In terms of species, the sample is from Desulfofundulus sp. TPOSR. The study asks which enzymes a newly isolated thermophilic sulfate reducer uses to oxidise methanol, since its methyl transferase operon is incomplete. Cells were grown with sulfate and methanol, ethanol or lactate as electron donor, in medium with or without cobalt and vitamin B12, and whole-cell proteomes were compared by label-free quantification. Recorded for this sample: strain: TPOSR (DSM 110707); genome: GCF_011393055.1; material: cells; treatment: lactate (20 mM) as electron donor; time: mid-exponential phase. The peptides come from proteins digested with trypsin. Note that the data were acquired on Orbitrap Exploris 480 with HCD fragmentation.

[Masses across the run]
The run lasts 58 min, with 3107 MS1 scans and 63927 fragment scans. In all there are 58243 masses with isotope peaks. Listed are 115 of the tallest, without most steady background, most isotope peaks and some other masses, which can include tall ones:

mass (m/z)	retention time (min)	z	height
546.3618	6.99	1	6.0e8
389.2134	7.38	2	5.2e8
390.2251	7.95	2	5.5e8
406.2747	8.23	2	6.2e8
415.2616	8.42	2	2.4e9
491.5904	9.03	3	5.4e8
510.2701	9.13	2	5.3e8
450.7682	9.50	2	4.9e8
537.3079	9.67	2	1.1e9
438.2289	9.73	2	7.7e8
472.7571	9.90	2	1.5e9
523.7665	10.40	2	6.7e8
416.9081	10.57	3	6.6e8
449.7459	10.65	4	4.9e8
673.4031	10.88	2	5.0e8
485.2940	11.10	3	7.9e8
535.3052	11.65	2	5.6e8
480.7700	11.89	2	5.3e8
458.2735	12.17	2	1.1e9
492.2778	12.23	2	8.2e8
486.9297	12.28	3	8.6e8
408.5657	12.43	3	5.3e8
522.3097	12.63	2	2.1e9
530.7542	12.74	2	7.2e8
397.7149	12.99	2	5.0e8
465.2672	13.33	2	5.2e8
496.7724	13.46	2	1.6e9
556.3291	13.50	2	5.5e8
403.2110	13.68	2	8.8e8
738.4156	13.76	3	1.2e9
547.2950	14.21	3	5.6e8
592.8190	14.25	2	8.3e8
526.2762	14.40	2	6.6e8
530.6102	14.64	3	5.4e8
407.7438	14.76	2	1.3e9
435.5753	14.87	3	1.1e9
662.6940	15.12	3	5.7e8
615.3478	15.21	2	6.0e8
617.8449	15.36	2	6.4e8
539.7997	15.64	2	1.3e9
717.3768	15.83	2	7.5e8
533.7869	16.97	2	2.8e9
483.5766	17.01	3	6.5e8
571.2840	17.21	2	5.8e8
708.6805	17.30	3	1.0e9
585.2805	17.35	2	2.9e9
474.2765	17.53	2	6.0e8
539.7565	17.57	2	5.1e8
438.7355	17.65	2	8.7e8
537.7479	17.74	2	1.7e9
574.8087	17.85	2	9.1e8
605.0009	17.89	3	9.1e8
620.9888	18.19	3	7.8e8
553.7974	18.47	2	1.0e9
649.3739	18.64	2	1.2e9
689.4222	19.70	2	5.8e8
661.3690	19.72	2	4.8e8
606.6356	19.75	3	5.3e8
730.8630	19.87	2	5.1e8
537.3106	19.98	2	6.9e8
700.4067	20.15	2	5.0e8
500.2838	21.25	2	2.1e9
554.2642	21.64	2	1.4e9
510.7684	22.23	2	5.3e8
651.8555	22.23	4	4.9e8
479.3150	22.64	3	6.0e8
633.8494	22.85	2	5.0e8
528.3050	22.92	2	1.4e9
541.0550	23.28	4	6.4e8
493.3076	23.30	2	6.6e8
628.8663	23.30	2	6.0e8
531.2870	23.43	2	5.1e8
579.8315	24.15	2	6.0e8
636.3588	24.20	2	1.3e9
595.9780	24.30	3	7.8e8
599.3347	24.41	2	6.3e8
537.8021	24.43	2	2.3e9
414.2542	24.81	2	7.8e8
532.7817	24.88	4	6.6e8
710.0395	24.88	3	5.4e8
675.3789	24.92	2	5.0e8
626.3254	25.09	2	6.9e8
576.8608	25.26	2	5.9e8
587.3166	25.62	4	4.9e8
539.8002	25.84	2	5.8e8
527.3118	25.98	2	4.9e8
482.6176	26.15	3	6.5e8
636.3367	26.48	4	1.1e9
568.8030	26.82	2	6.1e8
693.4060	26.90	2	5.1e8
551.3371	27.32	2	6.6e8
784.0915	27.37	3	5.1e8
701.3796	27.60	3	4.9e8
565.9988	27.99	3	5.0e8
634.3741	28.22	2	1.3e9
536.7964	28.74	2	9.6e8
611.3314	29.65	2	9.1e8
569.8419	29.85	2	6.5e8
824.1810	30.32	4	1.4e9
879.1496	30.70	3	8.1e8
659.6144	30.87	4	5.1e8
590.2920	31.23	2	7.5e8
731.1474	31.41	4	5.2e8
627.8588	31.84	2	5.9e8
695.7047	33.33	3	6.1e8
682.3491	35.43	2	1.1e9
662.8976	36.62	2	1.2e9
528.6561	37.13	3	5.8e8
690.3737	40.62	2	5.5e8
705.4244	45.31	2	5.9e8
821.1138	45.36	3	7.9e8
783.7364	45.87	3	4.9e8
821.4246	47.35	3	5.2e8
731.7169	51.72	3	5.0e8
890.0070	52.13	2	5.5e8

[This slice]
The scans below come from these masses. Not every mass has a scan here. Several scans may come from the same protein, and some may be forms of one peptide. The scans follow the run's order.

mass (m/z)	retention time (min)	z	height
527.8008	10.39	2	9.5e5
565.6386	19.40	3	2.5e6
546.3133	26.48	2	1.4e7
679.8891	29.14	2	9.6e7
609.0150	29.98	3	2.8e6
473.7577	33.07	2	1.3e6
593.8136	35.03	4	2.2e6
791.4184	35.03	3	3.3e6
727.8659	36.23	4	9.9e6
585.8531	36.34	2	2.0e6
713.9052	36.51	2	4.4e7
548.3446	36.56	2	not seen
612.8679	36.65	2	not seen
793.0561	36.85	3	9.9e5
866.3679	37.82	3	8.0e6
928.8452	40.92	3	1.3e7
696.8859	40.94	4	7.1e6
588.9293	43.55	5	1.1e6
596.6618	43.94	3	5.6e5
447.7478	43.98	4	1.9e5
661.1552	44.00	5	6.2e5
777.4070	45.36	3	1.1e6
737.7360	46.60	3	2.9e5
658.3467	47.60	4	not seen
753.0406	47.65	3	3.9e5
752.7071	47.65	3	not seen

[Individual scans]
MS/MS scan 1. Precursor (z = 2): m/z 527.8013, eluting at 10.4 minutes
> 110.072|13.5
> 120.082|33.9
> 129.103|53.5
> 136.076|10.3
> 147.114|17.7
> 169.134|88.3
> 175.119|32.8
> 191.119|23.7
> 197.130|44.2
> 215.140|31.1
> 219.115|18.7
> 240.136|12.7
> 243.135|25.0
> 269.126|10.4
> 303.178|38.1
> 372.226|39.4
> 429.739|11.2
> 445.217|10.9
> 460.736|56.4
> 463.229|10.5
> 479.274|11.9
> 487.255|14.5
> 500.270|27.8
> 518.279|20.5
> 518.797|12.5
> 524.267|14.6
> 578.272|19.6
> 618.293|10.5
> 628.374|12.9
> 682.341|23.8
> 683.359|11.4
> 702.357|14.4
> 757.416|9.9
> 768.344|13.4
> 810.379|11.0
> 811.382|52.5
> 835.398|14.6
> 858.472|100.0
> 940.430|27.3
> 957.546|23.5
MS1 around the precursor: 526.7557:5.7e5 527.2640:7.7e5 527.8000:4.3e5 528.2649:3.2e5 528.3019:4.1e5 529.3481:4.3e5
Fragment matches: 147.114 y1, 372.226 y3, 628.374 y5, 757.416 y6, 858.472 y7, 429.739 y7^2, 957.546 y8, 479.274 y8^2, 197.130 b2, 129.103 y1-H2O, 169.134 a2, 518.797 precursor-H2O^2, 487.255 internal TEKQ
Matches:
1. PVTEKQPQK | 99%
Protein: DUF234 domain-containing protein (SAMN02745219_00243, A0A1M6ART3, Desulfofundulus thermosubterraneus)

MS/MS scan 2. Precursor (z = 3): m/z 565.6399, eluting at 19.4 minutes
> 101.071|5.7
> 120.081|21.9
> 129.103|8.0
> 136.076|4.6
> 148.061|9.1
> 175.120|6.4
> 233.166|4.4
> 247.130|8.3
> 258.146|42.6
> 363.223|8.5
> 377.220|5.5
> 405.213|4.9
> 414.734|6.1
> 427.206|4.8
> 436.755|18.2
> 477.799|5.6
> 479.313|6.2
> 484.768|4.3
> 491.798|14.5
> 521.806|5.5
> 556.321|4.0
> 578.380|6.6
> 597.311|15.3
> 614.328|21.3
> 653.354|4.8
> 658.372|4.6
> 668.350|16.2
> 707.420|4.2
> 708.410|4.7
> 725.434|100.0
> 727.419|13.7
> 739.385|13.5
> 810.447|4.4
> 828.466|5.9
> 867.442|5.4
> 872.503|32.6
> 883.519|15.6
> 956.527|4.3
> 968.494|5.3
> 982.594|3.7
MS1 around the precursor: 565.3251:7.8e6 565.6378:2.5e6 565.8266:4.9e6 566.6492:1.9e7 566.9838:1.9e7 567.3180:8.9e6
Fragment matches: 175.120 y1, 427.206 y3, 597.311 y5, 668.350 y6, 739.385 y7, 867.442 y8, 968.494 y9, 614.328 b5, 727.419 b6, 828.466 b7, 414.734 b7^2, 956.527 b8, 810.447 b7-H2O, 101.071 immonium Q
Matches:
1. TRLNEITQAAGLHDR | 99%
Protein: DUF234 domain-containing protein (SAMN02745219_00243, A0A1M6ART3, Desulfofundulus thermosubterraneus)
Probable co-eluting peptide: SGLFPRPKVE [z=2] - 148.061 y1, 247.130 y2, 258.146 b3, 405.213 b4, 658.372 b6, 725.434 y6, 872.503 y7, 883.519 b8, 982.594 b9

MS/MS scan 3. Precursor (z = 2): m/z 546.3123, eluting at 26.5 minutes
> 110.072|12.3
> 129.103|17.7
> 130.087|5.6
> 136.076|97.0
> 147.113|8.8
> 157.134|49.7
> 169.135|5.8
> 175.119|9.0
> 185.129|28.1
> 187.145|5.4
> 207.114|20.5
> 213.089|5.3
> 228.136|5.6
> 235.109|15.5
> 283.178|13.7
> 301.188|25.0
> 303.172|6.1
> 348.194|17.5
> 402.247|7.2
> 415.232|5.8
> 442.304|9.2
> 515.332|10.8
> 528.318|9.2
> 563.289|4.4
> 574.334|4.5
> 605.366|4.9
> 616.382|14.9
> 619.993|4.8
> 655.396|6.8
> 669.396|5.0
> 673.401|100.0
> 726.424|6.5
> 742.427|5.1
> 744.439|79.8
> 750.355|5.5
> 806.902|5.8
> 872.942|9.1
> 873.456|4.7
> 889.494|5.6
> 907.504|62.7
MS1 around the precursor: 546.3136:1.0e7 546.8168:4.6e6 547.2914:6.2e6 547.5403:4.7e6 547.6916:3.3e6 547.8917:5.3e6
Fragment matches: 175.119 y1, 402.247 y3, 515.332 y4, 616.382 y5, 673.401 y6, 744.439 y7, 907.504 y8, 185.129 b2, 348.194 b3, 655.396 y6-H2O, 726.424 y7-H2O, 889.494 y8-H2O, 157.134 a2, 207.114 internal YA-CO, 228.136 internal IN, 235.109 internal YA, 136.076 immonium Y
Matches:
1. ALYAGTINLR | 90%
Protein: 1-(5-phosphoribosyl)-5-[(5-phosphoribosylamino)methylideneamino] imidazole-4-carboxamide isomerase (hisA, A0A1M6IUJ5, Desulfofundulus thermosubterraneus)
Probable co-eluting peptide: IKQALDPDNLLNPGK [z=3] - 147.113 y1, 301.188 y3, 415.232 y4, 528.318 y5, 669.396 b6

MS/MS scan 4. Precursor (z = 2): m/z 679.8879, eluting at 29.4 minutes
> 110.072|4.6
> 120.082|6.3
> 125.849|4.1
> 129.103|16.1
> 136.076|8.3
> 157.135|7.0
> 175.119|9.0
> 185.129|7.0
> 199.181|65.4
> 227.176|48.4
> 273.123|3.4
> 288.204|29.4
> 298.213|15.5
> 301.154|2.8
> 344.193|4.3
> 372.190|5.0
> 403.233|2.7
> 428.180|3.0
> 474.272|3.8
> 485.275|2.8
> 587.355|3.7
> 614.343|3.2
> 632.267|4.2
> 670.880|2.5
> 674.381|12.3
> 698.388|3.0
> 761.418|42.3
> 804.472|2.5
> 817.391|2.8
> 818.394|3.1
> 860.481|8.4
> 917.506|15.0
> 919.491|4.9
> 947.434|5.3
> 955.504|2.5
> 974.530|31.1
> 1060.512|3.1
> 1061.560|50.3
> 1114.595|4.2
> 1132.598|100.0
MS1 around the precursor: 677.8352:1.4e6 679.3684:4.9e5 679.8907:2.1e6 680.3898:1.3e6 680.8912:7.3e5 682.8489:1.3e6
Fragment matches: 175.119 y1, 288.204 y2, 403.233 y3, 474.272 y4, 587.355 y5, 674.381 y6, 761.418 y7, 860.481 y8, 917.506 y9, 974.530 y10, 1061.560 y11, 1132.598 y12, 227.176 b2, 298.213 b3, 1114.595 y12-H2O, 614.343 y13-H2O^2, 199.181 a2, 670.880 precursor-H2O^2, 157.135 internal IA-CO, 185.129 internal IA, 273.123 internal ASGG, 301.154 internal SGGV
Matches:
1. IIASGGVSSLADLR | 99%
Protein: 1-(5-phosphoribosyl)-5-[(5-phosphoribosylamino)methylideneamino] imidazole-4-carboxamide isomerase (hisA, A0A1M6IUJ5, Desulfofundulus thermosubterraneus)

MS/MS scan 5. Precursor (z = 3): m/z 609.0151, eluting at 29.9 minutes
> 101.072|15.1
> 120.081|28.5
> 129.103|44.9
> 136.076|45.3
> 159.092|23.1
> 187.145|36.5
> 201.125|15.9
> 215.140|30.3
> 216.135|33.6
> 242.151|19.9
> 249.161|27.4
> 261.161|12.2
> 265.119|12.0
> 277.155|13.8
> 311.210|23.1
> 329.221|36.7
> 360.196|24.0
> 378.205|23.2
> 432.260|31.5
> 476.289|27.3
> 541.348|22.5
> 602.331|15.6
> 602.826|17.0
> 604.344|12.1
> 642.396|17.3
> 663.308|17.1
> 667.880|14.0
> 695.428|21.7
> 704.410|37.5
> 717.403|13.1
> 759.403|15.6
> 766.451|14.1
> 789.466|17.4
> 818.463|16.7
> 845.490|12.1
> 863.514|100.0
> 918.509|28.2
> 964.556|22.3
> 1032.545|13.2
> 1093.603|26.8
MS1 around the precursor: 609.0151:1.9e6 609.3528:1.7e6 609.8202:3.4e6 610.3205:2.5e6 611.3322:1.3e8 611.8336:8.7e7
Fragment matches: 695.428 y7, 766.451 y8, 863.514 y9, 432.260 y9^2, 964.556 y10, 1093.603 y11, 667.880 y13^2, 215.140 b2, 378.205 b3, 129.103 y1-H2O, 602.331 y12-H2O^2, 602.826 y12-NH3^2, 360.196 b3-H2O, 187.145 a2, 242.151 internal LQ, 249.161 internal YI-CO, 265.119 internal TY, 277.155 internal YI, 101.072 immonium Q, 136.076 immonium Y
Matches:
1. ITYILQETPAGLAHAVK | 99%
Protein: Glucose-1-phosphate thymidylyltransferase (SAMN02745219_01293, A0A1M6EVI1, Desulfofundulus thermosubterraneus)

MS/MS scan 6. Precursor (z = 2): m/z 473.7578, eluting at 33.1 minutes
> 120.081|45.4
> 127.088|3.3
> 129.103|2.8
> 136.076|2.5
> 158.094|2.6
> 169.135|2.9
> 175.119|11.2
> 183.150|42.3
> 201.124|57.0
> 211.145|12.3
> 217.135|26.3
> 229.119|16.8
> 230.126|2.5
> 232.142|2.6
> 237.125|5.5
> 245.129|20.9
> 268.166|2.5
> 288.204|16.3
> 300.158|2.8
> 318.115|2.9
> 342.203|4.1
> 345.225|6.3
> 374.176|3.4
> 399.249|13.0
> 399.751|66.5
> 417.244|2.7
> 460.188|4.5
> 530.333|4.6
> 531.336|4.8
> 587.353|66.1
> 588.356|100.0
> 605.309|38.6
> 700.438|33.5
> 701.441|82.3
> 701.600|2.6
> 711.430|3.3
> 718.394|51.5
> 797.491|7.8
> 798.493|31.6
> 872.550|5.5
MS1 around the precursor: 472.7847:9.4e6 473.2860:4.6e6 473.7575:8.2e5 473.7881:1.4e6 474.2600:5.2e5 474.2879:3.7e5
Fragment matches: 175.119 y1, 232.142 y2, 345.225 y3, 605.309 y5, 718.394 y6, 229.119 b2, 342.203 b3, 158.094 y1-NH3, 201.124 a2, 300.158 internal ELG, 374.176 internal LME
Matches:
1. DILMELGR | 80%
Protein: 4-hydroxy-2-oxovalerate aldolase (dmpG, A0A6N7IRD1, Desulfofundulus thermobenzoicus), if the peptide is right
Probable co-eluting peptide: FPIGLELR [z=2] - 245.129 b2, 288.204 y2, 417.244 y3, 530.333 y4, 587.353 y5, 700.438 y6, 797.491 y7

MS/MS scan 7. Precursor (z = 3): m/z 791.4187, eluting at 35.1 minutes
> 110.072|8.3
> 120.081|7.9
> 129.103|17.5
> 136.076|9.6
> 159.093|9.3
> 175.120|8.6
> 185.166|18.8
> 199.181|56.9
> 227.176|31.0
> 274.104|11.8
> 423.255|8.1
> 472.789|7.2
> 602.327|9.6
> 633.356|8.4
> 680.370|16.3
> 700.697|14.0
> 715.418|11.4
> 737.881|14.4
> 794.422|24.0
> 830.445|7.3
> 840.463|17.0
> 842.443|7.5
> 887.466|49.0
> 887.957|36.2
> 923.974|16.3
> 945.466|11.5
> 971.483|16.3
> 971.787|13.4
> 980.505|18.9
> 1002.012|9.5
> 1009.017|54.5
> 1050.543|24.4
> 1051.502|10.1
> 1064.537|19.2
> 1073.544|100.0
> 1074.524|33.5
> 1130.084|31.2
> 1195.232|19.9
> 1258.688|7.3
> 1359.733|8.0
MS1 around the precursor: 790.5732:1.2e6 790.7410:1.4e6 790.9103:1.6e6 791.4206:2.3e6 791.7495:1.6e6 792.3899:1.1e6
Fragment matches: 175.120 y1, 602.327 y5, 715.418 y6, 830.445 y7, 945.466 y8, 1258.688 y11, 1359.733 y12, 680.370 y12^2, 737.881 y13^2, 794.422 y14^2, 887.466 y15^2, 980.505 y16^2, 1009.017 y17^2, 1130.084 y19^2, 227.176 b2, 971.483 y16-H2O^2, 1064.537 y18-H2O^2, 199.181 a2, 274.104 internal DTG, 159.093 immonium W
Matches:
1. ILEGWWLDTGKKDDILEANR | 99%
Protein: Glucose-1-phosphate thymidylyltransferase (SAMN02745219_01293, A0A1M6EVI1, Desulfofundulus thermosubterraneus)

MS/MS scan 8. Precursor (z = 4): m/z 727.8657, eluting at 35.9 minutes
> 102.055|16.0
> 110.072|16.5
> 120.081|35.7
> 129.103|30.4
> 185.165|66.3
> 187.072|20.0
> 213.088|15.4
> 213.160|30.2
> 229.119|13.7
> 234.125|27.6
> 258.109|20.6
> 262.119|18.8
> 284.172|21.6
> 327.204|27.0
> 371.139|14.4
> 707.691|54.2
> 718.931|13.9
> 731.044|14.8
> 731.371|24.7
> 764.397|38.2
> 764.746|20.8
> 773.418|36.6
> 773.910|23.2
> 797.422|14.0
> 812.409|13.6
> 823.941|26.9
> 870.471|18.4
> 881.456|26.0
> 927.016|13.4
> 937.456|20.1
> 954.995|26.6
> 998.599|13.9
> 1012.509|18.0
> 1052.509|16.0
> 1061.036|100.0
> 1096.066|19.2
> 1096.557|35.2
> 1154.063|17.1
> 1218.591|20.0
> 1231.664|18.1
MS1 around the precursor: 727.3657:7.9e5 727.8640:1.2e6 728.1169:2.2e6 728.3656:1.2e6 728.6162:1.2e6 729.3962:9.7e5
Fragment matches: -
Matches: unassigned

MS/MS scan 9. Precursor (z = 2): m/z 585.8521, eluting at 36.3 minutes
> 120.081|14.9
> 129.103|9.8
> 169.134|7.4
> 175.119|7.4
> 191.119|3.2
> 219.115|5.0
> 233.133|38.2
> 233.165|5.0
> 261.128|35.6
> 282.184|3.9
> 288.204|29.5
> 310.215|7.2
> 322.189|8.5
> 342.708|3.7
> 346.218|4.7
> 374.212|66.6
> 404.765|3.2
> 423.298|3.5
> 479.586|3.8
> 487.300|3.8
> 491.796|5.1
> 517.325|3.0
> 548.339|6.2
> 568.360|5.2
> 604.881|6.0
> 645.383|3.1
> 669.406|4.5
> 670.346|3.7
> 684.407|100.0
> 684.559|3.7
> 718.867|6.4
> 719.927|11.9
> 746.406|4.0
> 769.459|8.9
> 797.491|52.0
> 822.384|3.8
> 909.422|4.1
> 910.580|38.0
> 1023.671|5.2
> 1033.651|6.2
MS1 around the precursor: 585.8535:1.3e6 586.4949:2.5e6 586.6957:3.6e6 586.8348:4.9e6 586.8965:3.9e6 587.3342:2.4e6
Fragment matches: 175.119 y1, 288.204 y2, 684.407 y6, 342.708 y6^2, 797.491 y7, 910.580 y8, 261.128 b2, 374.212 b3, 487.300 b4, 310.215 b3-CH4SO, 423.298 b4-CH4SO, 233.133 a2, 346.218 a3, 282.184 internal IPA
Matches:
1. M(ox)LIIPAIDLR | 99%
Protein: 1-(5-phosphoribosyl)-5-[(5-phosphoribosylamino)methylideneamino] imidazole-4-carboxamide isomerase (hisA, A0A1M6IUJ5, Desulfofundulus thermosubterraneus)

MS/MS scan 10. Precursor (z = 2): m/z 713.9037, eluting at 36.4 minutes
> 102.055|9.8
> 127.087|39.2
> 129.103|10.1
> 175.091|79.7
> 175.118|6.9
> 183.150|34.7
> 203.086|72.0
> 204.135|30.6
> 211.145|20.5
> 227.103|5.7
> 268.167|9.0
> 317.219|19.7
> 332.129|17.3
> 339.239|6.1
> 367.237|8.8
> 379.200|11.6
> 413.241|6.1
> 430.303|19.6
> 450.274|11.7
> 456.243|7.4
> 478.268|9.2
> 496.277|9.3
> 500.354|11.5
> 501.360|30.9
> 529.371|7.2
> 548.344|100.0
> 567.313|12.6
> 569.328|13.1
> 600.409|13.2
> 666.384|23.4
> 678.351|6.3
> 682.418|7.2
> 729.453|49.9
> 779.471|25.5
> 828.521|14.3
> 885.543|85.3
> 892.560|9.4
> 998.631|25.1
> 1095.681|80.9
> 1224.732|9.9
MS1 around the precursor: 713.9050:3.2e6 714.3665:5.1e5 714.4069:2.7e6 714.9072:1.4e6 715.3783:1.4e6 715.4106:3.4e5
Fragment matches: 204.135 y2, 317.219 y3, 430.303 y4, 529.371 y5, 600.409 y6, 729.453 y7, 828.521 y8, 885.543 y9, 998.631 y10, 1095.681 y11, 548.344 y11^2, 1224.732 y12, 203.086 b2, 332.129 b3, 129.103 y1-H2O, 175.091 a2, 183.150 internal PL-CO, 211.145 internal PL, 227.103 internal EP, 268.167 internal PLG, 367.237 internal PLGV, 413.241 internal EAVI, 496.277 internal PLGVE, 567.313 internal PLGVEA, 102.055 immonium E
Matches:
1. AMEPLGVEAVIIGK | 99%
Protein: 1-(5-phosphoribosyl)-5-[(5-phosphoribosylamino)methylideneamino] imidazole-4-carboxamide isomerase (hisA, A0A1M6IUJ5, Desulfofundulus thermosubterraneus)

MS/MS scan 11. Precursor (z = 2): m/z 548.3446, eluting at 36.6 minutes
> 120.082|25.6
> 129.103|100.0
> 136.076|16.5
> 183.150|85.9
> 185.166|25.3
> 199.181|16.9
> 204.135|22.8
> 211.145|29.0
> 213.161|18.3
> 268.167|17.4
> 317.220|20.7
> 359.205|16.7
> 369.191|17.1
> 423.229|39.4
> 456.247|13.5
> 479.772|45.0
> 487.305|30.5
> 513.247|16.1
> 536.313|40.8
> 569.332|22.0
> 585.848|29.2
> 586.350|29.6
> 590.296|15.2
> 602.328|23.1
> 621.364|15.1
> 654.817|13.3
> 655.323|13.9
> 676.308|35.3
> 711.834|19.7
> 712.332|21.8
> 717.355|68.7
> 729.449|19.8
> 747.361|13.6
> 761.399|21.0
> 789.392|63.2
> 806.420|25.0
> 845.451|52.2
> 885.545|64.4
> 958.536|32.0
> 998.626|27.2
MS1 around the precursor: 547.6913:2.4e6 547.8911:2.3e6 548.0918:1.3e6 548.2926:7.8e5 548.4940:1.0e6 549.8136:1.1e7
Relative to scan 10, the neutral mass is about 331.12 Da lighter. The peaks in common include scan 10's y2, y3, y7, y9 and y10.
Fragment matches: 204.135 y2, 317.220 y3, 729.449 y7, 885.545 y9, 998.626 y10, 211.145 b2, 268.167 b3, 129.103 y1-H2O, 183.150 a2
Matches:
1. PLGVEAVIIGK | 99%
Protein: 1-(5-phosphoribosyl)-5-[(5-phosphoribosylamino)methylideneamino] imidazole-4-carboxamide isomerase (hisA, A0A1M6IUJ5, Desulfofundulus thermosubterraneus)

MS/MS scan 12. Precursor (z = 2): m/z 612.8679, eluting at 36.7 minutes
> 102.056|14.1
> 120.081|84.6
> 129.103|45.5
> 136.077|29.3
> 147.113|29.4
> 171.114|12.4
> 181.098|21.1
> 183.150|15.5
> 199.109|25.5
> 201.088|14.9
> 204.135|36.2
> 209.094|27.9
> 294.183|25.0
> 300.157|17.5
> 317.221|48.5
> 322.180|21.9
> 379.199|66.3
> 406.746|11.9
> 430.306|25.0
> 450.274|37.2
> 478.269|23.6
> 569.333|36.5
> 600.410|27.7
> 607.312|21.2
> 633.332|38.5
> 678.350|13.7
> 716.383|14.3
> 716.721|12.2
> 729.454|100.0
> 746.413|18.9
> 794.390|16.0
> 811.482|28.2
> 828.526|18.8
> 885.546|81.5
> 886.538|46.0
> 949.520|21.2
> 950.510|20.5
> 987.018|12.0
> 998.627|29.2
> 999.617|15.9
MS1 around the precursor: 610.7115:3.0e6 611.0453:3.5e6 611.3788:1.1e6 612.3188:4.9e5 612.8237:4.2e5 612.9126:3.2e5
Compared with scan 11, this peptide measures about 129.05 Da heavier. The peaks in common include scan 11's y2, y3, y7, y9 and y10.
Fragment matches: 147.113 y1, 204.135 y2, 317.221 y3, 430.306 y4, 600.410 y6, 729.454 y7, 828.526 y8, 885.546 y9, 998.627 y10, 129.103 y1-H2O, 209.094 b2-H2O, 322.180 b3-H2O, 379.199 b4-H2O, 478.269 b5-H2O, 607.312 b6-H2O, 678.350 b7-H2O, 102.056 a1, 199.109 a2, 171.114 internal LG, 201.088 internal EA, 300.157 internal VEA
Matches:
1. EPLGVEAVIIGK | 99%
Protein: 1-(5-phosphoribosyl)-5-[(5-phosphoribosylamino)methylideneamino] imidazole-4-carboxamide isomerase (hisA, A0A1M6IUJ5, Desulfofundulus thermosubterraneus)

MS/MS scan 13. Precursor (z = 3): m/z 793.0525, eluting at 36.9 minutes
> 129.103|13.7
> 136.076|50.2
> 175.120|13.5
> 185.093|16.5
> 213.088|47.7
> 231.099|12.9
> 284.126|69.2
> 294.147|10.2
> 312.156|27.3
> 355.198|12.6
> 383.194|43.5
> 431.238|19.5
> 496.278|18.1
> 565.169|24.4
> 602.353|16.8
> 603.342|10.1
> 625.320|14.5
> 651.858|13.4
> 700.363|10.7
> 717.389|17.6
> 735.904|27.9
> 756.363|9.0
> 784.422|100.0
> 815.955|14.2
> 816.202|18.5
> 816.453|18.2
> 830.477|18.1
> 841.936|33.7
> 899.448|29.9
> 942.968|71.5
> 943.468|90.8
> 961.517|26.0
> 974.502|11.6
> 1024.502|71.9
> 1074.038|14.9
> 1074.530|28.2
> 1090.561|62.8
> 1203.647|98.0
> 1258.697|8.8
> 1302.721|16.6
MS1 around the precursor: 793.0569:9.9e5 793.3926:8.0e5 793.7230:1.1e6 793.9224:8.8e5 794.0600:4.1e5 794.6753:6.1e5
Fragment matches: 175.120 y1, 431.238 y4, 735.904 y13^2, 784.422 y14^2, 841.936 y15^2, 899.448 y16^2, 942.968 y17^2, 1024.502 y18^2, 1074.038 y19^2, 231.099 b2, 213.088 b2-H2O, 312.156 b3-H2O, 383.194 internal DPVA, 136.076 immonium Y, 943.468 y17^2 iso1, 1074.530 y19^2 iso1
Matches:
1. ETVYSDDPVAVARLWEDQGAR | 90%
Protein: 1-(5-phosphoribosyl)-5-[(5-phosphoribosylamino)methylideneamino] imidazole-4-carboxamide isomerase (hisA, A0A1M6IUJ5, Desulfofundulus thermosubterraneus)

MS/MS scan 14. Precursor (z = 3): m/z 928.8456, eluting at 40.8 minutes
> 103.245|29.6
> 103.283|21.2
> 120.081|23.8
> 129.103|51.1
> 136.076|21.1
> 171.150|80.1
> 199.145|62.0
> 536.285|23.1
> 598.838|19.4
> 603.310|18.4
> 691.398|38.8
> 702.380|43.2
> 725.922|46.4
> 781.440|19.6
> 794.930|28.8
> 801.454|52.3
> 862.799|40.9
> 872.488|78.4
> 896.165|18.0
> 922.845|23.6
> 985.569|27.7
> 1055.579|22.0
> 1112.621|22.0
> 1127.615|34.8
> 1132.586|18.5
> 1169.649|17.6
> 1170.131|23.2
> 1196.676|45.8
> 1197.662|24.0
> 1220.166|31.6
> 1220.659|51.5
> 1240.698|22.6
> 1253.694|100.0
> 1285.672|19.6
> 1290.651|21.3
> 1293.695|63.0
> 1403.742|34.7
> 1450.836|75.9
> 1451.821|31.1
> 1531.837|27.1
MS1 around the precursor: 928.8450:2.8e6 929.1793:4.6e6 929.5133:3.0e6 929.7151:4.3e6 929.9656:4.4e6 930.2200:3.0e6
Fragment matches: 603.310 y5, 702.380 y6, 801.454 y7, 872.488 y8, 985.569 y9, 1196.676 y11, 598.838 y11^2, 1253.694 y12, 691.398 y13^2, 1055.579 y19^2, 1169.649 y21^2, 1220.166 y22^2, 1293.695 y23^2, 862.799 y23^3, 199.145 b2, 1132.586 b9, 1290.651 b11, 1403.742 b12, 1531.837 b13, 794.930 b14^2, 1220.659 b22^2, 171.150 a2, 922.845 precursor-H2O^3, 120.081 immonium F
Matches:
1. VVFTDIWRDGTLKGPNLAVVEEVAR | 99%
Protein: 1-(5-phosphoribosyl)-5-[(5-phosphoribosylamino)methylideneamino] imidazole-4-carboxamide isomerase (hisA, A0A1M6IUJ5, Desulfofundulus thermosubterraneus)

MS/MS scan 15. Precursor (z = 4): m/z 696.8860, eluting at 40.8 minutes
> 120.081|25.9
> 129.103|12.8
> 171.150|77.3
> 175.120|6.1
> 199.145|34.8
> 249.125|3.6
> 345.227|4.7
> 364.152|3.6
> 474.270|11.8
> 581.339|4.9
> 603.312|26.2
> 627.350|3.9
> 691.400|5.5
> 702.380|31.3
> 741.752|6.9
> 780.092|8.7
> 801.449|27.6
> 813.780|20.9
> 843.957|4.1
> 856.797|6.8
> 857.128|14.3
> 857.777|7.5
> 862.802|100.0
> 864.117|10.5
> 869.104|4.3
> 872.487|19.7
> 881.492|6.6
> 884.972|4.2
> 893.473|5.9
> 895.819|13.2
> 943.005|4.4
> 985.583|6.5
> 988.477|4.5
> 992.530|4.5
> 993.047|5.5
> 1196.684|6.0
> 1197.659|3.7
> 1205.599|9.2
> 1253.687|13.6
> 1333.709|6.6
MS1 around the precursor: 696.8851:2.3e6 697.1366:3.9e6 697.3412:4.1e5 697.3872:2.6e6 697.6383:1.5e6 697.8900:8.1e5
The same neutral mass as scan 14, at another charge and at about the same time. Recurring here: scan 14's y6, y7, y8, y9, y11, y12, y13^2 and y23^3.
Fragment matches: 175.120 y1, 345.227 y3, 474.270 y4, 603.312 y5, 702.380 y6, 801.449 y7, 872.487 y8, 985.583 y9, 1196.684 y11, 1253.687 y12, 627.350 y12^2, 691.400 y13^2, 741.752 y20^3, 780.092 y21^3, 813.780 y22^3, 862.802 y23^3, 895.819 y24^3, 199.145 b2, 992.530 b18^2, 171.150 a2, 249.125 internal FT, 364.152 internal FTD, 120.081 immonium F
Matches:
1. VVFTDIWRDGTLKGPNLAVVEEVAR | 99%
Protein: 1-(5-phosphoribosyl)-5-[(5-phosphoribosylamino)methylideneamino] imidazole-4-carboxamide isomerase (hisA, A0A1M6IUJ5, Desulfofundulus thermosubterraneus)

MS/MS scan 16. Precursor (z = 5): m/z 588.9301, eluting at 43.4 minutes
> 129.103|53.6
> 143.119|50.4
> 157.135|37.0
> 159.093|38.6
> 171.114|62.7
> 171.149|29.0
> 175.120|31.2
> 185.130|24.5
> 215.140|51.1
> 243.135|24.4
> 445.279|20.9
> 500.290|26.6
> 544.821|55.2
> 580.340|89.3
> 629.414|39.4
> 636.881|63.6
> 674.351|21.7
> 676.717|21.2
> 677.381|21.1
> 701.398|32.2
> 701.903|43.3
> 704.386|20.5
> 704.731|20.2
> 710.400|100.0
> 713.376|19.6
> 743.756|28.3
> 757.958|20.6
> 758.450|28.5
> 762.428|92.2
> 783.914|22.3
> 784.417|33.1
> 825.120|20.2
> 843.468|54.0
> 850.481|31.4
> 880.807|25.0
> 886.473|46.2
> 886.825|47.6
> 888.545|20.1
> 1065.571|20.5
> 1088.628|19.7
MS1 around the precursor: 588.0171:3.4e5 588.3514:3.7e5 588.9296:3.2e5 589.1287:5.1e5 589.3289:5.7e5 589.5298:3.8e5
Fragment matches: 175.120 y1, 629.414 y6, 888.545 y8, 1088.628 y10, 544.821 y10^2, 580.340 y11^2, 636.881 y12^2, 701.398 y13^2, 757.958 y14^2, 850.481 y16^2, 676.717 y19^3, 710.400 y20^3, 762.428 y22^3, 843.468 y24^3, 886.473 y25^3, 171.114 b2, 713.376 b7, 500.290 y9-H2O^2, 143.119 a2, 157.135 internal AI-CO, 185.130 internal AI, 215.140 internal IE-CO, 243.135 internal IE, 159.093 immonium W, 701.903 y13^2 iso1
Matches:
1. VAIEGWGVTAEKNALELAAEMKGLGVKR | 99%
Protein: 1-(5-phosphoribosyl)-5-[(5-phosphoribosylamino)methylideneamino] imidazole-4-carboxamide isomerase (hisA, A0A1M6IUJ5, Desulfofundulus thermosubterraneus)

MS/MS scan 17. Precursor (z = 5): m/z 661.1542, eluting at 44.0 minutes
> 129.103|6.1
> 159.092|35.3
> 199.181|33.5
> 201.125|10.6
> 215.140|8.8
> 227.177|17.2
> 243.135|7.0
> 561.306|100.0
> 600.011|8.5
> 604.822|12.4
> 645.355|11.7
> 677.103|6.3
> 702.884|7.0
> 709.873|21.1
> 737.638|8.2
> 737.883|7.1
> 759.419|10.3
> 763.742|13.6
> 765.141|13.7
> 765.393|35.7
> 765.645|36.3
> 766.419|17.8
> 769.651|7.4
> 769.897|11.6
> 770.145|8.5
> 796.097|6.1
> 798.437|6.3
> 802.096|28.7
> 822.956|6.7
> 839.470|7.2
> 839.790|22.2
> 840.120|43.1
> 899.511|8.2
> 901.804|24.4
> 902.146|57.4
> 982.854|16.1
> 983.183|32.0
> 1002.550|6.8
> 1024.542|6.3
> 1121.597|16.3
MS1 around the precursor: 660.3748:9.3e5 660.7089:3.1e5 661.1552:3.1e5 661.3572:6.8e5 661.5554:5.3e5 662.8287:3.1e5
Fragment matches: 645.355 y11^2, 709.873 y12^2, 766.419 y13^2, 822.956 y14^2, 763.742 y20^3, 802.096 y21^3, 839.790 y22^3, 901.804 y23^3, 982.854 y25^3, 227.177 b2, 199.181 a2, 159.092 immonium W, 840.120 y22^3 iso1, 902.146 y23^3 iso1, 983.183 y25^3 iso1
Matches:
1. ILEGWWLDTGKKDDILEANRVVLDEFAR | 90%
Protein: Glucose-1-phosphate thymidylyltransferase (SAMN02745219_01293, A0A1M6EVI1, Desulfofundulus thermosubterraneus)

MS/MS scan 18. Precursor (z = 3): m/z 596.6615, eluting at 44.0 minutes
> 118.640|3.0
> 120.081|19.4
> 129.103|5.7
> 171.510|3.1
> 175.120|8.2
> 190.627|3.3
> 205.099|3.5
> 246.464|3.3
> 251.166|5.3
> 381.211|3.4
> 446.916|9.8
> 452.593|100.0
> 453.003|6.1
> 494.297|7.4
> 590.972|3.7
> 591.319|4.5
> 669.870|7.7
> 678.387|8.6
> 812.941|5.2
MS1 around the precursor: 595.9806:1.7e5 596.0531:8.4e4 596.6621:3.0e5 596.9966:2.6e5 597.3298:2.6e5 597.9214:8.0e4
Fragment matches: 175.120 y1, 251.166 y4^2, 381.211 y6^2, 494.297 y8^2, 678.387 y11^2, 205.099 b2, 669.870 y11-NH3^2, 120.081 immonium F
Matches:
1. FGLDPRDILMELGRR | 90%
Protein: 4-hydroxy-2-oxovalerate aldolase (dmpG, A0A6N7IRD1, Desulfofundulus thermobenzoicus)

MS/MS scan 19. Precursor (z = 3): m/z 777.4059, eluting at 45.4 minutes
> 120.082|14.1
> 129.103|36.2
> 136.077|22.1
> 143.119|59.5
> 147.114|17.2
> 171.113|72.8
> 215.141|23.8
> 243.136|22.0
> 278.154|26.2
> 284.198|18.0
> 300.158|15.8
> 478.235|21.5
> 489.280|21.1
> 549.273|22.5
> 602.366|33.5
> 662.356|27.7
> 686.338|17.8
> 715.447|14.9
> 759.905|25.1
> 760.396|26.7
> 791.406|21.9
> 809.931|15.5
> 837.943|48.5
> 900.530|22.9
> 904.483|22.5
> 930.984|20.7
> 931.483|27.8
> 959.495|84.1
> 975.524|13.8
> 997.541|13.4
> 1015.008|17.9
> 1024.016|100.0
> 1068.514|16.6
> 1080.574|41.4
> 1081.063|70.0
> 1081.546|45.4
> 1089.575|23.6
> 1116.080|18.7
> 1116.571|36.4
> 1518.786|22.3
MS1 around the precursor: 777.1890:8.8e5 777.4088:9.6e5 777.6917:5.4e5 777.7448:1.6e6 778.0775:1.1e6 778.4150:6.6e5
Fragment matches: 147.114 y1, 278.154 y2, 478.235 y4, 549.273 y5, 662.356 y6, 791.406 y7, 904.483 y8, 975.524 y9, 1089.575 y10, 1518.786 y14, 759.905 y14^2, 837.943 y16^2, 930.984 y17^2, 959.495 y18^2, 1024.016 y19^2, 1116.080 y21^2, 171.113 b2, 284.198 b3, 129.103 y1-H2O, 1015.008 y19-H2O^2, 143.119 a2, 215.141 internal IE-CO, 243.136 internal IE, 300.158 internal IEG, 931.483 y17^2 iso1
Matches:
1. VAIEGWGVTAEKNALELAAEMK | 90%
Protein: 1-(5-phosphoribosyl)-5-[(5-phosphoribosylamino)methylideneamino] imidazole-4-carboxamide isomerase (hisA, A0A1M6IUJ5, Desulfofundulus thermosubterraneus)

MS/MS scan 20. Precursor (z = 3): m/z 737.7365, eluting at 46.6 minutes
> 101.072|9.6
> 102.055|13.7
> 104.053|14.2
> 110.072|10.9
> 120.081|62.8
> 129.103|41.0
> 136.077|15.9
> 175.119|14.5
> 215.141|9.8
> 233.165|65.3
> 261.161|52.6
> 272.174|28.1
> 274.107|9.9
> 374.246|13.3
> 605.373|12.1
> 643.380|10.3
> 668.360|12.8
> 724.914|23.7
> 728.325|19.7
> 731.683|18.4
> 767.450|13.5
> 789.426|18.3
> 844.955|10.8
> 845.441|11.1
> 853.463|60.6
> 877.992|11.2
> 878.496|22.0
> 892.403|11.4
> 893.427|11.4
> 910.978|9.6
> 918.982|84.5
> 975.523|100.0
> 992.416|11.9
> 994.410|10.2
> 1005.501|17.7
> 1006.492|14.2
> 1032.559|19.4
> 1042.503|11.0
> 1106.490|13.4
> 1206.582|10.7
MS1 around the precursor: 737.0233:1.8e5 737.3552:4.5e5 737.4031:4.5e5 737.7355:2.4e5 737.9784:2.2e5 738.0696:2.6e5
Fragment matches: 175.119 y1, 605.373 y5, 668.360 y11^2, 724.914 y12^2, 789.426 y13^2, 853.463 y14^2, 918.982 y15^2, 975.523 y16^2, 261.161 b2, 374.246 b3, 844.955 y14-NH3^2, 233.165 a2, 101.072 immonium Q, 102.055 immonium E, 104.053 immonium M, 120.081 immonium F, 136.077 immonium Y
Matches:
1. FLLMQELREPANYFAVLR isolated at M+1 | 90%
Protein: DUF234 domain-containing protein (SAMN02745219_00243, A0A1M6ART3, Desulfofundulus thermosubterraneus)

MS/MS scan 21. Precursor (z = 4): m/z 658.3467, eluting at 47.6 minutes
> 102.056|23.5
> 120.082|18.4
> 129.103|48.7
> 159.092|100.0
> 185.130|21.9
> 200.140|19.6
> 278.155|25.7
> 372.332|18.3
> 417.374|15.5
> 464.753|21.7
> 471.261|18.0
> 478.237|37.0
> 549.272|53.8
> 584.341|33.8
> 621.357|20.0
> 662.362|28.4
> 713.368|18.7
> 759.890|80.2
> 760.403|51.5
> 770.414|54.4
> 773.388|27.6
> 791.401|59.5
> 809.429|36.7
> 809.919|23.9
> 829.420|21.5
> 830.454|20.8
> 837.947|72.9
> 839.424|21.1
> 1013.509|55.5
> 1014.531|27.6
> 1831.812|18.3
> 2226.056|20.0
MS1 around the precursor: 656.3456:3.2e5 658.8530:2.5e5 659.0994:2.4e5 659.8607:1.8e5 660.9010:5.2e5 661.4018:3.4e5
Against scan 19, this peptide measures about 300.16 Da heavier. Shared peaks include scan 19's y2, y4, y5, y6, y7, y14^2 and y16^2.
Fragment matches: 278.155 y2, 478.237 y4, 549.272 y5, 662.362 y6, 791.401 y7, 759.890 y14^2, 809.429 y15^2, 837.947 y16^2, 471.261 b5, 584.341 b6, 770.414 b8, 1013.509 b10, 129.103 y1-H2O, 773.388 y7-H2O, 829.420 y16-NH3^2, 185.130 internal AI, 102.056 immonium E, 159.092 immonium W
Matches:
1. N(deam)GKVAIEGWGVTAEKNALELAAEMK | 85%
Protein: 1-(5-phosphoribosyl)-5-[(5-phosphoribosylamino)methylideneamino] imidazole-4-carboxamide isomerase (hisA, A0A1M6IUJ5, Desulfofundulus thermosubterraneus)

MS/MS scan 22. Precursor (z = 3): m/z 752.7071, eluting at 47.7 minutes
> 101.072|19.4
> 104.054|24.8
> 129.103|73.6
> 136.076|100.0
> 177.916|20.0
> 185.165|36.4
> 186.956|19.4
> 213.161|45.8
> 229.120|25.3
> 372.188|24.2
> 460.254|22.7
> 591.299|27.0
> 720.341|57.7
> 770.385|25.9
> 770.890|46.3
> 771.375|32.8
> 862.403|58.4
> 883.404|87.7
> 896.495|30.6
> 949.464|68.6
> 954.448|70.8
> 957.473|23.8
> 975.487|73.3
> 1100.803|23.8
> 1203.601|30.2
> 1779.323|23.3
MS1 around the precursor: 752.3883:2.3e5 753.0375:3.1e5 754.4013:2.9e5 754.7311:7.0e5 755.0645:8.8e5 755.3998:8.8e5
Fragment matches: 460.254 y4, 591.299 y5, 720.341 y6, 883.404 y7, 954.448 y8, 213.161 b2, 862.403 b8, 975.487 b9, 1203.601 b11, 129.103 y1-H2O, 372.188 y3-NH3, 770.385 y13-H2O^2, 957.473 b9-H2O, 185.165 a2, 229.120 internal ID, 101.072 immonium Q, 104.054 immonium M, 136.076 immonium Y, 770.890 y13-H2O^2 iso1
Matches:
1. IVGGQEDYIIDVAYEMAQNK | 90%
Protein: a variant or close relative of 4-hydroxy-2-oxovalerate aldolase (dmpG, A0A6N7IRD1, Desulfofundulus thermobenzoicus)

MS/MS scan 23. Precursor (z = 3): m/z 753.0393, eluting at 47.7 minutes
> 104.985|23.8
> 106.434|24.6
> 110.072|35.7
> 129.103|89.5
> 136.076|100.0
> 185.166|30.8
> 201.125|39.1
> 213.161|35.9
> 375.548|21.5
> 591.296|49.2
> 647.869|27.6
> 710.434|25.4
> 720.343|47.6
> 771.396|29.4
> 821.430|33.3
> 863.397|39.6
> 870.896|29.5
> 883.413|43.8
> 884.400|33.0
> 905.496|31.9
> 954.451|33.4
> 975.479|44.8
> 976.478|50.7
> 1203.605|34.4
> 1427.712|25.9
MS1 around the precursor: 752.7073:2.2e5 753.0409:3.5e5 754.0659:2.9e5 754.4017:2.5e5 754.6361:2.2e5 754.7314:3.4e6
Fragment matches: 591.296 y5, 720.343 y6, 883.413 y7, 954.451 y8, 213.161 b2, 975.479 b9, 1203.605 b11, 129.103 y1-H2O, 185.166 a2, 136.076 immonium Y, 976.478 b9 iso1
Matches:
1. IVGGQEDYIIDVAYEMAQNK isolated at M+1 | 90%
Protein: a variant or close relative of 4-hydroxy-2-oxovalerate aldolase (dmpG, A0A6N7IRD1, Desulfofundulus thermobenzoicus)

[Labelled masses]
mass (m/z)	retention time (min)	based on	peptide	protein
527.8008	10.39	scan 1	PVTEKQPQK	DUF234 domain-containing protein (A0A1M6ART3)
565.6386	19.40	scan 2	TRLNEITQAAGLHDR	DUF234 domain-containing protein (A0A1M6ART3)
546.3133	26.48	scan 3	ALYAGTINLR	hisA
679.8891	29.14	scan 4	IIASGGVSSLADLR	hisA
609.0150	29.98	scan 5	ITYILQETPAGLAHAVK	Glucose-1-phosphate thymidylyltransferase (A0A1M6EVI1)
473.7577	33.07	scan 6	DILMELGR (uncertain)	dmpG, if the peptide is right
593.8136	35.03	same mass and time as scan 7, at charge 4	ILEGWWLDTGKKDDILEANR	Glucose-1-phosphate thymidylyltransferase (A0A1M6EVI1)
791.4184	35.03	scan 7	ILEGWWLDTGKKDDILEANR	Glucose-1-phosphate thymidylyltransferase (A0A1M6EVI1)
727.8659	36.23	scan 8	unknown	-
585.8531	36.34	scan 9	M(ox)LIIPAIDLR	hisA
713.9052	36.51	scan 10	AMEPLGVEAVIIGK	hisA
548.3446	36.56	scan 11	PLGVEAVIIGK	hisA
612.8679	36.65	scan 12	EPLGVEAVIIGK	hisA
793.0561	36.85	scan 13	ETVYSDDPVAVARLWEDQGAR	hisA
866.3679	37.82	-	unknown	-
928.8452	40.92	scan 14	VVFTDIWRDGTLKGPNLAVVEEVAR	hisA
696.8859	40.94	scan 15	VVFTDIWRDGTLKGPNLAVVEEVAR	hisA
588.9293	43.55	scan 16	VAIEGWGVTAEKNALELAAEMKGLGVKR	hisA
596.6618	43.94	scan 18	FGLDPRDILMELGRR	dmpG
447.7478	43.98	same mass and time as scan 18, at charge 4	FGLDPRDILMELGRR	dmpG
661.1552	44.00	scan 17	ILEGWWLDTGKKDDILEANRVVLDEFAR	Glucose-1-phosphate thymidylyltransferase (A0A1M6EVI1)
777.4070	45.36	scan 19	VAIEGWGVTAEKNALELAAEMK	hisA
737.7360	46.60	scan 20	FLLMQELREPANYFAVLR isolated at M+1	DUF234 domain-containing protein (A0A1M6ART3)
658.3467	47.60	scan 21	N(deam)GKVAIEGWGVTAEKNALELAAEMK	hisA
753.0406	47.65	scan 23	IVGGQEDYIIDVAYEMAQNK isolated at M+1	a variant or close relative of dmpG
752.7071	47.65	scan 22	IVGGQEDYIIDVAYEMAQNK	a variant or close relative of dmpG

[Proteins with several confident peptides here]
- Scans 1, 2 and 20: 3 peptides of DUF234 domain-containing protein (SAMN02745219_00243, A0A1M6ART3, Desulfofundulus thermosubterraneus). These scans cover residues 233-250, 257-271 and 292-300 of its 473 residues.
- Scans 3, 4, 9, 10, 11, 12, 13, 14, 15, 16, 19 and 21: 11 peptides of 1-(5-phosphoribosyl)-5-[(5-phosphoribosylamino)methylideneamino] imidazole-4-carboxamide isomerase (hisA, A0A1M6IUJ5, Desulfofundulus thermosubterraneus). These scans cover residues 1-10, 25-45, 132-187, 193-206 and 210-233 of its 248 residues.
- Scans 5, 7 and 17: 3 peptides of Glucose-1-phosphate thymidylyltransferase (SAMN02745219_01293, A0A1M6EVI1, Desulfofundulus thermosubterraneus). These scans cover residues 75-91 and 214-241 of its 355 residues.
- Scans 18, 22 and 23: 2 peptides of 4-hydroxy-2-oxovalerate aldolase (dmpG, A0A6N7IRD1, Desulfofundulus thermobenzoicus) or of its close relatives. Scan 6 may belong here too.